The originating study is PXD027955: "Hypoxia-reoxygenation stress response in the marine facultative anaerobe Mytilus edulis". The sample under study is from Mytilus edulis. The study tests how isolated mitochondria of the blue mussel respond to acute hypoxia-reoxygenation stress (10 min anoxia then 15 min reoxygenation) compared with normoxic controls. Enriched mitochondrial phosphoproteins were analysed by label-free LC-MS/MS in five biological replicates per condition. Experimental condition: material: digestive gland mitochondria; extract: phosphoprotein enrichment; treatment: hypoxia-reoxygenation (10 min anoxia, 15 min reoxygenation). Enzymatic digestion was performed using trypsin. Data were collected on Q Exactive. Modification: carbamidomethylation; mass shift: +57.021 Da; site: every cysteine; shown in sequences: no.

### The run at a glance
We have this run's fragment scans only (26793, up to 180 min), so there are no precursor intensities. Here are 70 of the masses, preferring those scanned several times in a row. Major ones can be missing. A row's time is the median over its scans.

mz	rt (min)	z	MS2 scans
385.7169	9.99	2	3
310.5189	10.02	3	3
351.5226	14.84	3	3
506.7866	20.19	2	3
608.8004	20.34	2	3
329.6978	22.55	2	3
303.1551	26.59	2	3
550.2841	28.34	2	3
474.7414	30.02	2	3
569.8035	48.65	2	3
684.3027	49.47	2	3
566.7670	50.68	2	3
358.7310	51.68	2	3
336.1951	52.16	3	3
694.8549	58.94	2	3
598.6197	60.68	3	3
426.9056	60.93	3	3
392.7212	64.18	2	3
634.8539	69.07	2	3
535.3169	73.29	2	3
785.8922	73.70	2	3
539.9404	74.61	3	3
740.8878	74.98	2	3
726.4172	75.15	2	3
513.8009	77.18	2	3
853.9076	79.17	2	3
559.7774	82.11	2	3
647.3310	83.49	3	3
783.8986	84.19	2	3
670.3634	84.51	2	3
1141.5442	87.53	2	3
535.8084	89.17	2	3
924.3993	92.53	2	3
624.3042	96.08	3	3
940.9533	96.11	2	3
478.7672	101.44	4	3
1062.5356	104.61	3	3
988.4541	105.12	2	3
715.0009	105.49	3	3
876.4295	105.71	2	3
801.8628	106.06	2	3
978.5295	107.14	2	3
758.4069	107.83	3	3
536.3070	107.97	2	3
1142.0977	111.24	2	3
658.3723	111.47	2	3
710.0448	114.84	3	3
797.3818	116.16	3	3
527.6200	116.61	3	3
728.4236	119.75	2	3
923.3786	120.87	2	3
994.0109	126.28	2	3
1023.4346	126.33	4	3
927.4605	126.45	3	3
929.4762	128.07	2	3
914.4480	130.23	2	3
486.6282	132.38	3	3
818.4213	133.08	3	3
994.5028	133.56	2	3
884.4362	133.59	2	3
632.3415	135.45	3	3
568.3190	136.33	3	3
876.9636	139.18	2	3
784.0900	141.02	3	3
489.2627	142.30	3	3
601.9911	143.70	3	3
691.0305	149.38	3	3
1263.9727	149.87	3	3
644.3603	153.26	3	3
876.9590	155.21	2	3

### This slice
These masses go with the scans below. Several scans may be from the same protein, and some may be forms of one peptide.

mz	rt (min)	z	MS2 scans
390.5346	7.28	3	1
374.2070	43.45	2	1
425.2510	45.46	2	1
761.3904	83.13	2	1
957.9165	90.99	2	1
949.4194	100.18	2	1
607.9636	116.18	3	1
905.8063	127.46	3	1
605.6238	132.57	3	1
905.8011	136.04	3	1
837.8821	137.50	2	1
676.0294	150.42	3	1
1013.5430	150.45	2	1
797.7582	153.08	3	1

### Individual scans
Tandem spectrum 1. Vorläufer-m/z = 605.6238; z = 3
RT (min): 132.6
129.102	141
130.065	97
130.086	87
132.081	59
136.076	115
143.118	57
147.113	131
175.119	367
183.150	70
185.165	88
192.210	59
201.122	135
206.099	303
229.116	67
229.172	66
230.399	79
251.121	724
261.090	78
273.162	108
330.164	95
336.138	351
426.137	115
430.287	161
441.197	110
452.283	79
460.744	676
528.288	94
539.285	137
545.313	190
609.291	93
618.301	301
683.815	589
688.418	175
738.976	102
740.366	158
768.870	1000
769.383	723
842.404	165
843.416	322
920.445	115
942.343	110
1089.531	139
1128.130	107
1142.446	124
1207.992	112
What it could be:
1. MFGLMEADFLDDVRR	0.99
Source protein: Signal peptidase complex catalytic subunit SEC11 (MEDL_33669, A0A8S3SJ12)
Identified fragments: 768.870 is y(13)^2+, 251.121 is a(2), 460.744 is y(7)^2+, 683.815 is y(11)^2+, 175.119 is y(1), 336.138 is b(3), 618.301 is y(10)^2+, 545.313 is y(4), 842.404 is y(14)^2+, 430.287 is y(3), 740.366 is y(12)^2+, 1089.531 is y(9)-NH3, 201.122 is int(LD-CO), 273.162 is y(4)^2+, 528.288 is y(4)-NH3, 609.291 is y(10)-H2O^2+, 261.090 is int(ME), 229.116 is int(LD)

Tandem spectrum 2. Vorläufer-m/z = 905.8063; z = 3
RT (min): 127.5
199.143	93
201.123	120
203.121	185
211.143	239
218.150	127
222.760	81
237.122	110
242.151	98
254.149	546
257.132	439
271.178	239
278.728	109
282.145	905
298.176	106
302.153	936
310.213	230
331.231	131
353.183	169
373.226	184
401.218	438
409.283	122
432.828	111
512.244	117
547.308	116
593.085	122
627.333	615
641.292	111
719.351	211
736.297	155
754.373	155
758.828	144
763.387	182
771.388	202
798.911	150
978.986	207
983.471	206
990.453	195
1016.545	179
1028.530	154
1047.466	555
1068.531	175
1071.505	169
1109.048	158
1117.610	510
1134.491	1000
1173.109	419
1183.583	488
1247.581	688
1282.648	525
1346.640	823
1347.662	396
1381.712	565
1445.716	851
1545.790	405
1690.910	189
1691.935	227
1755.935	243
What it could be:
1. GLMVVTGSESPIVVVLSGSM[Oxidation]EPAFHR	0.90
Source protein: Signal peptidase complex catalytic subunit SEC11 (MEDL_33669, A0A8S3SJ12)
Identified fragments: 1134.491 is y(10), 302.153 is b(3), 1445.716 is y(13), 1346.640 is y(12), 1247.581 is y(11), 627.333 is y(5), 1381.712 is y(13)-CH4SO, 1047.466 is y(9), 1282.648 is y(12)-CH4SO, 1183.583 is y(11)-CH4SO, 257.132 is y(4)-NH3^2+, 401.218 is b(4), 310.213 is int(PIV), 983.471 is y(9)-CH4SO, 990.453 is y(8), 373.226 is a(4), 298.176 is int(SPI)

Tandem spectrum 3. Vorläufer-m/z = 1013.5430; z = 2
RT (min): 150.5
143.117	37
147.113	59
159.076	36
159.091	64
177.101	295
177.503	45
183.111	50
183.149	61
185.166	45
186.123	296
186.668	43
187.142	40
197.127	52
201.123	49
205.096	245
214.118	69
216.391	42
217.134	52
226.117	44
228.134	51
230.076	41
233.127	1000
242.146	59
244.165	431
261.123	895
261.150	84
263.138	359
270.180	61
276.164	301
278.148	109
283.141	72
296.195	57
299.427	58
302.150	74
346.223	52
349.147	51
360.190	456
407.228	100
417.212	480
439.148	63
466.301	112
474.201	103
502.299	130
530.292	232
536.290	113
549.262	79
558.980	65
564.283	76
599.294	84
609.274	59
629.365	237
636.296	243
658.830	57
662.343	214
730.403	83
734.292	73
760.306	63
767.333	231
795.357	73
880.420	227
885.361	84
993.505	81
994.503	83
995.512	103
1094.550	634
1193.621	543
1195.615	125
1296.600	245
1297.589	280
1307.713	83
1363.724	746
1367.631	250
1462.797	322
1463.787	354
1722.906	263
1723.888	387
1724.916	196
What it could be:
1. GFVPYVGIVTILMNDYPK	0.99
Source protein: Signal peptidase complex catalytic subunit SEC11 (MEDL_33669, A0A8S3SJ12)
Identified fragments: 1363.724 is y(12), 1094.550 is y(9), 1193.621 is y(10), 417.212 is int(PYVG), 360.190 is int(VPY), 244.165 is y(2), 1462.797 is y(13), 177.101 is a(2), 1722.906 is y(15), 205.096 is b(2), 636.296 is y(5), 629.365 is int(PYVGIV), 530.292 is int(PYVGI), 767.333 is y(6), 880.420 is y(7), 995.512 is y(8) M+2, 474.201 is int(LMND), 407.228 is y(3), 994.503 is y(8) M+1, 993.505 is y(8), 564.283 is b(5), 270.180 is int(VGI), 147.113 is y(1)

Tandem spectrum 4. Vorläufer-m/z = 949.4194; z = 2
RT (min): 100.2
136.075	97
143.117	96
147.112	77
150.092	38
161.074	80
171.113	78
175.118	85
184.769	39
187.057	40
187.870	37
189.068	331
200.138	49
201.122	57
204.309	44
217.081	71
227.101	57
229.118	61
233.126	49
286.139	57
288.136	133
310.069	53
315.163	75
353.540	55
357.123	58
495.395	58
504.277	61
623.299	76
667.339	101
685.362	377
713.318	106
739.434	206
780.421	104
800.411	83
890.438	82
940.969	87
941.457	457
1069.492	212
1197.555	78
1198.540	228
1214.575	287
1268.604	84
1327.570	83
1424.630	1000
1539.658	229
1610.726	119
What it could be:
1. GMVADPEECELYELSR	0.99
Source protein: POR (MEDL_17426, A0A8S3RCN0)
Identified fragments: 1424.630 is y(11), 189.068 is b(2), 1539.658 is y(12), 1198.540 is y(9), 1069.492 is y(8), 288.136 is b(3), 780.421 is y(6), 667.339 is y(5), 136.075 is immonium Y, 143.117 is int(VA-CO), 175.118 is y(1), 1327.570 is y(10), 161.074 is a(2), 171.113 is int(VA), 504.277 is y(4), 201.122 is int(LS), 227.101 is int(PE), 286.139 is int(VAD)

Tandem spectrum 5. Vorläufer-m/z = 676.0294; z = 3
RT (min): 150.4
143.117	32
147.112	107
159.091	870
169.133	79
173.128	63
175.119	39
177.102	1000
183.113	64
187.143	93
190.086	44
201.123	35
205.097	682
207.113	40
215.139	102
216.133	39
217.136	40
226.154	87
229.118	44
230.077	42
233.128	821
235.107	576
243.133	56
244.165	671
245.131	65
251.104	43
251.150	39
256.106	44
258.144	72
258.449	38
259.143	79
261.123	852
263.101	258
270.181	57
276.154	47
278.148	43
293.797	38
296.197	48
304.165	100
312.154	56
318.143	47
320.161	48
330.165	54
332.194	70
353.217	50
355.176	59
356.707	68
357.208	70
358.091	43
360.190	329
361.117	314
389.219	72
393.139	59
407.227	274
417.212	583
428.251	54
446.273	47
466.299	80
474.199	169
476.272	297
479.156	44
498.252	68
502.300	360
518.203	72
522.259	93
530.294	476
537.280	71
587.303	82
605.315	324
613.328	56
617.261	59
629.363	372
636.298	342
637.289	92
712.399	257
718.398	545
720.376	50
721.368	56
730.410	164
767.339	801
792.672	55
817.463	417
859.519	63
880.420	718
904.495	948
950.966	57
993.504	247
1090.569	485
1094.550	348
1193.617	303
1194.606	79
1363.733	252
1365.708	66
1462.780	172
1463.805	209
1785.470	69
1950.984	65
Same neutral mass as scan 3, at another charge and at about the same time. Shared peaks include that scan's y(5), y(6), y(7), y(8), y(9), y(10), y(12) and y(13).
What it could be:
1. GFVPYVGIVTILMNDYPK	0.99
Source protein: Signal peptidase complex catalytic subunit SEC11 (MEDL_33669, A0A8S3SJ12)
Identified fragments: 177.102 is a(2), 767.339 is y(6), 880.420 is y(7), 205.097 is b(2), 244.165 is y(2), 417.212 is int(PYVG), 530.294 is int(PYVGI), 629.363 is int(PYVGIV), 1094.550 is y(9), 636.298 is y(5), 360.190 is int(VPY), 361.117 is int(MND), 1193.617 is y(10), 407.227 is y(3), 1363.733 is y(12), 993.504 is y(8), 1462.780 is y(13), 474.199 is int(LMND), 147.112 is y(1), 304.165 is b(3), 522.259 is y(4), 226.154 is y(2)-H2O, 389.219 is y(3)-H2O, 393.139 is int(NDY), 270.181 is int(VGI), 720.376 is b(7), 320.161 is int(YVG)

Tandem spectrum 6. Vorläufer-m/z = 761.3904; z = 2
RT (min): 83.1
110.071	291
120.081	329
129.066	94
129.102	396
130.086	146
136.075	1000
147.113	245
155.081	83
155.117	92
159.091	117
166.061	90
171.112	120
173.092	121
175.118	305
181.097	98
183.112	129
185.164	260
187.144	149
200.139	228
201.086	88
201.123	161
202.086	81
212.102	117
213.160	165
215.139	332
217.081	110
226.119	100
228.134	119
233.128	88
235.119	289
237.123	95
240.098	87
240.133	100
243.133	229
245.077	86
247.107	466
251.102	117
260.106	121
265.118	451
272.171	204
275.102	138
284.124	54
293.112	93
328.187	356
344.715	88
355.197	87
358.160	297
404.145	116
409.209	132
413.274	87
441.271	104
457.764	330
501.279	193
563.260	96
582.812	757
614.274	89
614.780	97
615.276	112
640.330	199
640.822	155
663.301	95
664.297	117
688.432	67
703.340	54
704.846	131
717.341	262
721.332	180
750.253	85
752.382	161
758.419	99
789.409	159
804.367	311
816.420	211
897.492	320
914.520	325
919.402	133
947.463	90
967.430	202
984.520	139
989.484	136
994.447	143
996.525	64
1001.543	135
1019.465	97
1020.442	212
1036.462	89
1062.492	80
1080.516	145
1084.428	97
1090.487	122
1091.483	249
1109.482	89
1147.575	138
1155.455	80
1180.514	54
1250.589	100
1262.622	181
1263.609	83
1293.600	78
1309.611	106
What it could be:
1. LEDYSPEFLRPR	0.99
Source protein: B3GALTL (MEDL_43662, A0A8S3TAM0)
Identified fragments: 136.075 is immonium Y, 582.812 is y(9)^2+, 215.139 is a(2), 457.764 is y(7)^2+, 120.081 is immonium F, 914.520 is y(7), 897.492 is y(7)-NH3, 175.118 is y(1), 358.160 is b(3), 243.133 is b(2), 272.171 is y(2), 640.330 is y(10)^2+, 501.279 is y(8)^2+, 1262.622 is y(10)-NH3, 752.382 is precursor-H2O^2+, 984.520 is y(8)-NH3, 1147.575 is y(9)-NH3, 1001.543 is y(8), 704.846 is y(11)^2+, 1250.589 is b(10), 688.432 is y(5)

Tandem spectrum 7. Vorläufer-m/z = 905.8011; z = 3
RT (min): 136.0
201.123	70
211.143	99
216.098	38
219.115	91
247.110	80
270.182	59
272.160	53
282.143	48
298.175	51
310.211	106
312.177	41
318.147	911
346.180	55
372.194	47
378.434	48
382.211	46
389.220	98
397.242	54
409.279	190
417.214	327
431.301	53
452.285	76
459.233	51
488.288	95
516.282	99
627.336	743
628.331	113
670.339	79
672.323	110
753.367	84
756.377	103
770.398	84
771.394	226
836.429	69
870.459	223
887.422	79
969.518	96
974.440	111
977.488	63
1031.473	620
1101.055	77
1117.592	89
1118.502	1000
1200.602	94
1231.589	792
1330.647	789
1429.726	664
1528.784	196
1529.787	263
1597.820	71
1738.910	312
What it could be:
1. GLM[Oxidation]VVTGSESPIVVVLSGSMEPAFHR	0.99
Source protein: Signal peptidase complex catalytic subunit SEC11 (MEDL_33669, A0A8S3SJ12)
Identified fragments: 1118.502 is y(10), 318.147 is b(3), 1231.589 is y(11), 1330.647 is y(12), 627.336 is y(5), 1429.726 is y(13), 1031.473 is y(9), 417.214 is b(4), 1738.910 is y(16), 1529.787 is y(14) M+1, 1528.784 is y(14), 409.279 is int(PIVV), 974.440 is y(8), 310.211 is int(PIV), 756.377 is y(6), 211.143 is int(PI), 516.282 is b(5), 389.220 is a(4), 488.288 is a(5), 219.115 is int(M[Oxidation]V-CO), 247.110 is int(M[Oxidation]V), 887.422 is y(7), 452.285 is b(5)-CH4SO, 201.123 is int(VT), 346.180 is int(M[Oxidation]VV), 397.242 is int(SPIV), 298.175 is int(SPI), 312.177 is y(2)

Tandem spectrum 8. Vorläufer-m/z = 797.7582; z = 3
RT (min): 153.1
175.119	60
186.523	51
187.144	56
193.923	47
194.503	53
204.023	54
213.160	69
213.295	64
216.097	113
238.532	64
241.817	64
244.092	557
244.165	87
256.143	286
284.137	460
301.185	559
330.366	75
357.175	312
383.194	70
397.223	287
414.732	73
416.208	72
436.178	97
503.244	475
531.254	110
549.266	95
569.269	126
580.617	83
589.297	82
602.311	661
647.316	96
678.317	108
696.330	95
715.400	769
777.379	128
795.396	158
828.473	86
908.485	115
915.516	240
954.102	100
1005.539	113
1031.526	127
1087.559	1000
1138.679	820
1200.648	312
What it could be:
1. SGAGYLFVLPWLGDSLLVSDGPK	0.99
Source protein: CYP4B1 (MEDL_52307, A0A8S3UFK1)
Identified fragments: 1087.559 is y(11), 715.400 is y(7), 602.311 is y(6), 301.185 is y(3), 503.244 is y(5), 284.137 is int(PW), 1200.648 is y(12), 397.223 is int(LPW), 256.143 is int(PW-CO), 915.516 is y(9), 795.396 is b(8), 777.379 is b(8)-H2O, 569.269 is int(PWLGD), 908.485 is b(9), 216.097 is b(3), 1005.539 is b(10), 531.254 is b(6)-H2O, 678.317 is b(7)-H2O, 436.178 is b(5), 549.266 is b(6), 696.330 is b(7), 244.165 is y(2), 828.473 is y(8), 416.208 is y(4), 213.160 is int(VL)

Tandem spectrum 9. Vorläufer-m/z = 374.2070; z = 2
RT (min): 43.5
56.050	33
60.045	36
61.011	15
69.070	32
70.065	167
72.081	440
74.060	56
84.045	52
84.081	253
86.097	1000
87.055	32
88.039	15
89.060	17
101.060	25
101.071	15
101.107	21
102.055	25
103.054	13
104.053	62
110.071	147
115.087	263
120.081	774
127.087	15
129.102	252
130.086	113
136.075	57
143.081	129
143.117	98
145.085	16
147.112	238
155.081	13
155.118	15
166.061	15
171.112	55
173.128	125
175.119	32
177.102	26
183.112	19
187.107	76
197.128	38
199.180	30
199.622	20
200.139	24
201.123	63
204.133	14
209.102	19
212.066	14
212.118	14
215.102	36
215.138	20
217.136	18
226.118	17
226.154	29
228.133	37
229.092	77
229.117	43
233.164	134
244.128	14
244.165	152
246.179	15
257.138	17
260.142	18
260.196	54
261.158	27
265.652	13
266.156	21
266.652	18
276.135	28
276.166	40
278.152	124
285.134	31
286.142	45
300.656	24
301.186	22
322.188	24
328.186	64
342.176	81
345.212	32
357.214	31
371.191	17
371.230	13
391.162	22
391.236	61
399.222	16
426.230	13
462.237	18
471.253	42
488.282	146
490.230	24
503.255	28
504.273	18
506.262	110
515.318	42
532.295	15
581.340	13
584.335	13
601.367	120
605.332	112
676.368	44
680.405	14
What it could be:
1. AAVDIMK	0.99
Source protein: B3GALTL (MEDL_43662, A0A8S3TAM0)
Identified fragments: 86.097 is immonium L/I, 72.081 is immonium V, 115.087 is a(2), 84.081 is immonium K-NH3, 129.102 is y(1)-H2O, 147.112 is y(1), 143.081 is b(2), 278.152 is y(2), 130.086 is y(1)-NH3, 605.332 is y(5), 506.262 is y(4), 328.186 is int(VDI), 104.053 is immonium M, 391.236 is y(3), 676.368 is y(6), 101.107 is immonium K, 260.142 is y(2)-H2O, 399.222 is int(AVDI), 88.039 is immonium D
Apparently also in the isolation window: M[Oxidation]KDVLGITPK, 3+, precursor 373.21. Ions: 244.165 is y(2), 276.135 is b(2), 345.212 is y(3), 391.162 is b(3), 490.230 is b(4), 515.318 is y(5)

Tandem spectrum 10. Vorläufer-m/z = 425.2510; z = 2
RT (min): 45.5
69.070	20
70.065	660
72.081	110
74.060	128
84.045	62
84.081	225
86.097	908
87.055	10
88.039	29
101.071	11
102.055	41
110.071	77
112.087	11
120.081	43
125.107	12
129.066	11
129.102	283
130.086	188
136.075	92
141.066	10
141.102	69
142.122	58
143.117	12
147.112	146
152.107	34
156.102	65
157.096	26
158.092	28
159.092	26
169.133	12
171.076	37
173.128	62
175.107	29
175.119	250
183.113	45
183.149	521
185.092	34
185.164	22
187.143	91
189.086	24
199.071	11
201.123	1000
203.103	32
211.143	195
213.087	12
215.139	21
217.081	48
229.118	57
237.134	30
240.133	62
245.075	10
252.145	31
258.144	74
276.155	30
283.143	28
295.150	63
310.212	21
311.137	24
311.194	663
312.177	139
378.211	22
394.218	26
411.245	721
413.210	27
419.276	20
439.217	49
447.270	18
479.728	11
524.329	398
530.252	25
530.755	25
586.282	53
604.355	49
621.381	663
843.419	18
What it could be:
1. DIPIVHR	0.99
Source protein: Signal peptidase complex catalytic subunit SEC11 (MEDL_33669, A0A8S3SJ12)
Identified fragments: 201.123 is a(2), 86.097 is immonium L/I, 411.245 is y(3), 621.381 is y(5), 311.194 is y(5)^2+, 70.065 is immonium P, 183.149 is int(IP-CO), 524.329 is y(4), 175.119 is y(1), 211.143 is int(IP), 312.177 is y(2), 72.081 is immonium V, 110.071 is immonium H, 295.150 is y(2)-NH3, 229.118 is b(2), 604.355 is y(5)-NH3, 237.134 is int(VH), 88.039 is a(1), 158.092 is y(1)-NH3, 394.218 is y(3)-NH3, 310.212 is int(PIV), 447.270 is int(PIVH), 112.087 is immonium R-NH3

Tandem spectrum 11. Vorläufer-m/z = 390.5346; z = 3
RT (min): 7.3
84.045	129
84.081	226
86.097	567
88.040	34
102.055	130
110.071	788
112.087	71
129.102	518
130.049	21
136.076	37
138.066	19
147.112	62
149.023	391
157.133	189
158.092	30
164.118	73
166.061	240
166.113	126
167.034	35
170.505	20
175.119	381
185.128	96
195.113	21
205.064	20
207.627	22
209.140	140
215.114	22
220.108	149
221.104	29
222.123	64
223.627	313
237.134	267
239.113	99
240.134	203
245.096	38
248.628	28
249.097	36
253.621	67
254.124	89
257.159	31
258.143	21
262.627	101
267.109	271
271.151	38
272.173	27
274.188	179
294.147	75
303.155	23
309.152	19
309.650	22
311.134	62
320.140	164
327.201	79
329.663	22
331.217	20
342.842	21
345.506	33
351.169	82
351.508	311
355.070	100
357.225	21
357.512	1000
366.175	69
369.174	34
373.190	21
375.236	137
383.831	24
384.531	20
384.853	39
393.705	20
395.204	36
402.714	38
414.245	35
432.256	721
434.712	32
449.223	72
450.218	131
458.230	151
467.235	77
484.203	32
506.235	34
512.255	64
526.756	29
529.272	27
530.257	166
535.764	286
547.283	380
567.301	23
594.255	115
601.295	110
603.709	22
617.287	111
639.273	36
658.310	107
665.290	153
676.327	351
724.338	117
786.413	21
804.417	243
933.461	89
What it could be:
1. VHEKEDGTVR	0.99
Source protein: Signal peptidase complex catalytic subunit SEC11 (MEDL_33669, A0A8S3SJ12)
Identified fragments: 357.512 is y(9)^3+, 110.071 is immonium H, 432.256 is y(4), 175.119 is y(1), 547.283 is y(5), 676.327 is y(6), 535.764 is y(9)^2+, 237.134 is b(2), 804.417 is y(7), 84.081 is immonium K-NH3, 240.134 is int(GTV-H2O), 274.188 is y(2), 530.257 is y(5)-NH3, 458.230 is y(8)-H2O^2+, 209.140 is a(2), 375.236 is y(3), 102.055 is immonium E, 84.045 is immonium E-H2O, 658.310 is y(6)-H2O, 933.461 is y(8), 467.235 is y(8)^2+, 112.087 is immonium R-NH3, 366.175 is b(3), 402.714 is y(7)^2+, 395.204 is int(HEK), 414.245 is y(4)-H2O, 88.040 is immonium D, 257.159 is y(2)-NH3, 158.092 is y(1)-NH3, 526.756 is y(9)-H2O^2+, 529.272 is y(5)-H2O, 303.155 is b(5)-H2O^2+, 207.627 is y(4)-H2O^2+, 329.663 is y(6)-H2O^2+, 258.143 is int(GTV), 786.413 is y(7)-H2O, 357.225 is y(3)-H2O, 393.705 is y(7)-H2O^2+, 384.531 is precursor-H2O^3+

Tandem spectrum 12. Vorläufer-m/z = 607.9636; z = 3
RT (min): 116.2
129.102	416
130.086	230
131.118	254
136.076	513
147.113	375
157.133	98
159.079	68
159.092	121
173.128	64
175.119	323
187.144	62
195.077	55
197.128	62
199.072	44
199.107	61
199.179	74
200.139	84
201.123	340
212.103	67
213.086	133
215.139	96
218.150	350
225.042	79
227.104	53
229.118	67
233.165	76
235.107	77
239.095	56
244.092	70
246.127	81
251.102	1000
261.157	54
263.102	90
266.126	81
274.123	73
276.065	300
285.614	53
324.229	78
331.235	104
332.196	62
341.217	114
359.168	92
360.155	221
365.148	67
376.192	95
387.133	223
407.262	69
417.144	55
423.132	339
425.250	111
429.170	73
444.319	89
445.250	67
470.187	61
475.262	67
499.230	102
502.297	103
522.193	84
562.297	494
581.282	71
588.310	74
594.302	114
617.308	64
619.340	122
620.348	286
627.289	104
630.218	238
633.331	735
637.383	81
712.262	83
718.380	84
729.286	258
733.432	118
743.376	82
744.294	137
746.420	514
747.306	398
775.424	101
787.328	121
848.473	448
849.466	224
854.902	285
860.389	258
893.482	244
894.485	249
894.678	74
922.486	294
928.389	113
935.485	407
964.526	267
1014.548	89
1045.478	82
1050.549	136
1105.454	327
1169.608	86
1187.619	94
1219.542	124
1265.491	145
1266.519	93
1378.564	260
What it could be:
1. LCDFVHQFSEDIIAK	0.99
Source protein: CYP4B1 (MEDL_52307, A0A8S3UFK1)
Identified fragments: 129.102 is y(1)-H2O, 147.113 is y(1), 218.150 is y(2), 201.123 is y(2)-NH3, 922.486 is y(8), 854.902 is y(14)^2+, 1378.564 is b(11), 130.086 is y(1)-NH3, 1050.549 is y(9), 594.302 is y(10)^2+, 331.235 is y(3), 775.424 is y(7), 1187.619 is y(10), 444.319 is y(4), 1169.608 is y(10)-H2O, 200.139 is y(2)-H2O, 246.127 is a(2), 274.123 is b(2)
Apparently also in the isolation window: QDPECVQAFLASVSNR, 3+, precursor 607.62. Ions: 175.119 is y(1), 244.092 is b(2), 376.192 is y(3), 470.187 is b(4), 475.262 is y(4), 562.297 is y(5), 630.218 is b(5), 633.331 is y(6), 729.286 is b(6), 746.420 is y(7), 893.482 is y(8), 928.389 is b(8), 964.526 is y(9)

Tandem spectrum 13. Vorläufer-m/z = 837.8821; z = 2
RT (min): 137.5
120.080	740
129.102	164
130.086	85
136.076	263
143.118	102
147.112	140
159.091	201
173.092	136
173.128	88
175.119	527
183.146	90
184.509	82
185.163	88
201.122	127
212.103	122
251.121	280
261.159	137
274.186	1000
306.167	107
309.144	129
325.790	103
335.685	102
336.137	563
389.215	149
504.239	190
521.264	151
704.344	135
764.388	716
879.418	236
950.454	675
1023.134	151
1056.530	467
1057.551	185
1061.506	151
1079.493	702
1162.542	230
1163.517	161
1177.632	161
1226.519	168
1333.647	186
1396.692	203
What it could be:
1. MFGLM[Oxidation]EADFLDDVR	0.99
Source protein: Signal peptidase complex catalytic subunit SEC11 (MEDL_33669, A0A8S3SJ12)
Identified fragments: 274.186 is y(2), 120.080 is immonium F, 764.388 is y(6), 1079.493 is y(9), 950.454 is y(8), 336.137 is b(3), 175.119 is y(1), 251.121 is a(2), 879.418 is y(7), 504.239 is y(4), 1226.519 is y(10), 389.215 is y(3), 261.159 is int(FL)

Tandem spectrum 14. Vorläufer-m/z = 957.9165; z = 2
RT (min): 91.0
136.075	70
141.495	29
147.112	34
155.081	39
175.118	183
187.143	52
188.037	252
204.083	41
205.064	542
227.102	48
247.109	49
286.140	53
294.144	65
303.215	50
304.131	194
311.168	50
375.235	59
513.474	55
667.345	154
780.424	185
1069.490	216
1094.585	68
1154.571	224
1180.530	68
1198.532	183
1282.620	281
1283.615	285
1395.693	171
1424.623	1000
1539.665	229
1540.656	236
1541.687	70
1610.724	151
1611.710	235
What it could be:
1. GM[Oxidation]VADPEECELYELSR via the M+1 peak	0.99
Source protein: POR (MEDL_17426, A0A8S3RCN0)
Identified fragments: 1424.623 is y(11), 205.064 is b(2), 1540.656 is y(12) M+1, 1539.665 is y(12), 1069.490 is y(8), 304.131 is b(3), 780.424 is y(6), 175.118 is y(1), 1198.532 is y(9), 667.345 is y(5), 1610.724 is y(13), 136.075 is immonium Y, 1180.530 is y(9)-H2O, 375.235 is y(3), 286.140 is int(VAD), 311.168 is b(4)-CH4SO, 247.109 is int(M[Oxidation]V), 227.102 is int(PE)

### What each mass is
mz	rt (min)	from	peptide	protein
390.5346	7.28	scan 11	VHEKEDGTVR	Signal peptidase complex catalytic subunit SEC11 (A0A8S3SJ12)
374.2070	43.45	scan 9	AAVDIMK	B3GALTL (A0A8S3TAM0)
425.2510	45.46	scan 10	DIPIVHR	Signal peptidase complex catalytic subunit SEC11 (A0A8S3SJ12)
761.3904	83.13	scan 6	LEDYSPEFLRPR	B3GALTL (A0A8S3TAM0)
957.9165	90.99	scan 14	GM[Oxidation]VADPEECELYELSR via the M+1 peak	POR (A0A8S3RCN0)
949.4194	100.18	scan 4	GMVADPEECELYELSR	POR (A0A8S3RCN0)
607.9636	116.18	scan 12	LCDFVHQFSEDIIAK	CYP4B1 (A0A8S3UFK1)
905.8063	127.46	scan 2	GLMVVTGSESPIVVVLSGSM[Oxidation]EPAFHR	Signal peptidase complex catalytic subunit SEC11 (A0A8S3SJ12)
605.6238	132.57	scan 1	MFGLMEADFLDDVRR	Signal peptidase complex catalytic subunit SEC11 (A0A8S3SJ12)
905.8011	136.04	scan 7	GLM[Oxidation]VVTGSESPIVVVLSGSMEPAFHR	Signal peptidase complex catalytic subunit SEC11 (A0A8S3SJ12)
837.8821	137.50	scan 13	MFGLM[Oxidation]EADFLDDVR	Signal peptidase complex catalytic subunit SEC11 (A0A8S3SJ12)
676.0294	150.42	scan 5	GFVPYVGIVTILMNDYPK	Signal peptidase complex catalytic subunit SEC11 (A0A8S3SJ12)
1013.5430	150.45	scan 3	GFVPYVGIVTILMNDYPK	Signal peptidase complex catalytic subunit SEC11 (A0A8S3SJ12)
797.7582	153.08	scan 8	SGAGYLFVLPWLGDSLLVSDGPK	CYP4B1 (A0A8S3UFK1)

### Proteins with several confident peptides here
- Scans 1, 2, 3, 5, 7, 10, 11 and 13: 6 peptides of Signal peptidase complex catalytic subunit SEC11 (MEDL_33669, A0A8S3SJ12). These scans cover residues 1-15, 41-66, 94-100, 104-113 and 133-150 of its 168 residues.
- Scans 6 and 9: 2 peptides of B3GALTL (MEDL_43662, A0A8S3TAM0). These scans cover residues 386-392 and 432-443 of its 480 residues.
- Scans 8 and 12: 2 peptides of CYP4B1 (MEDL_52307, A0A8S3UFK1). These scans cover residues 111-133 and 250-264 of its 572 residues.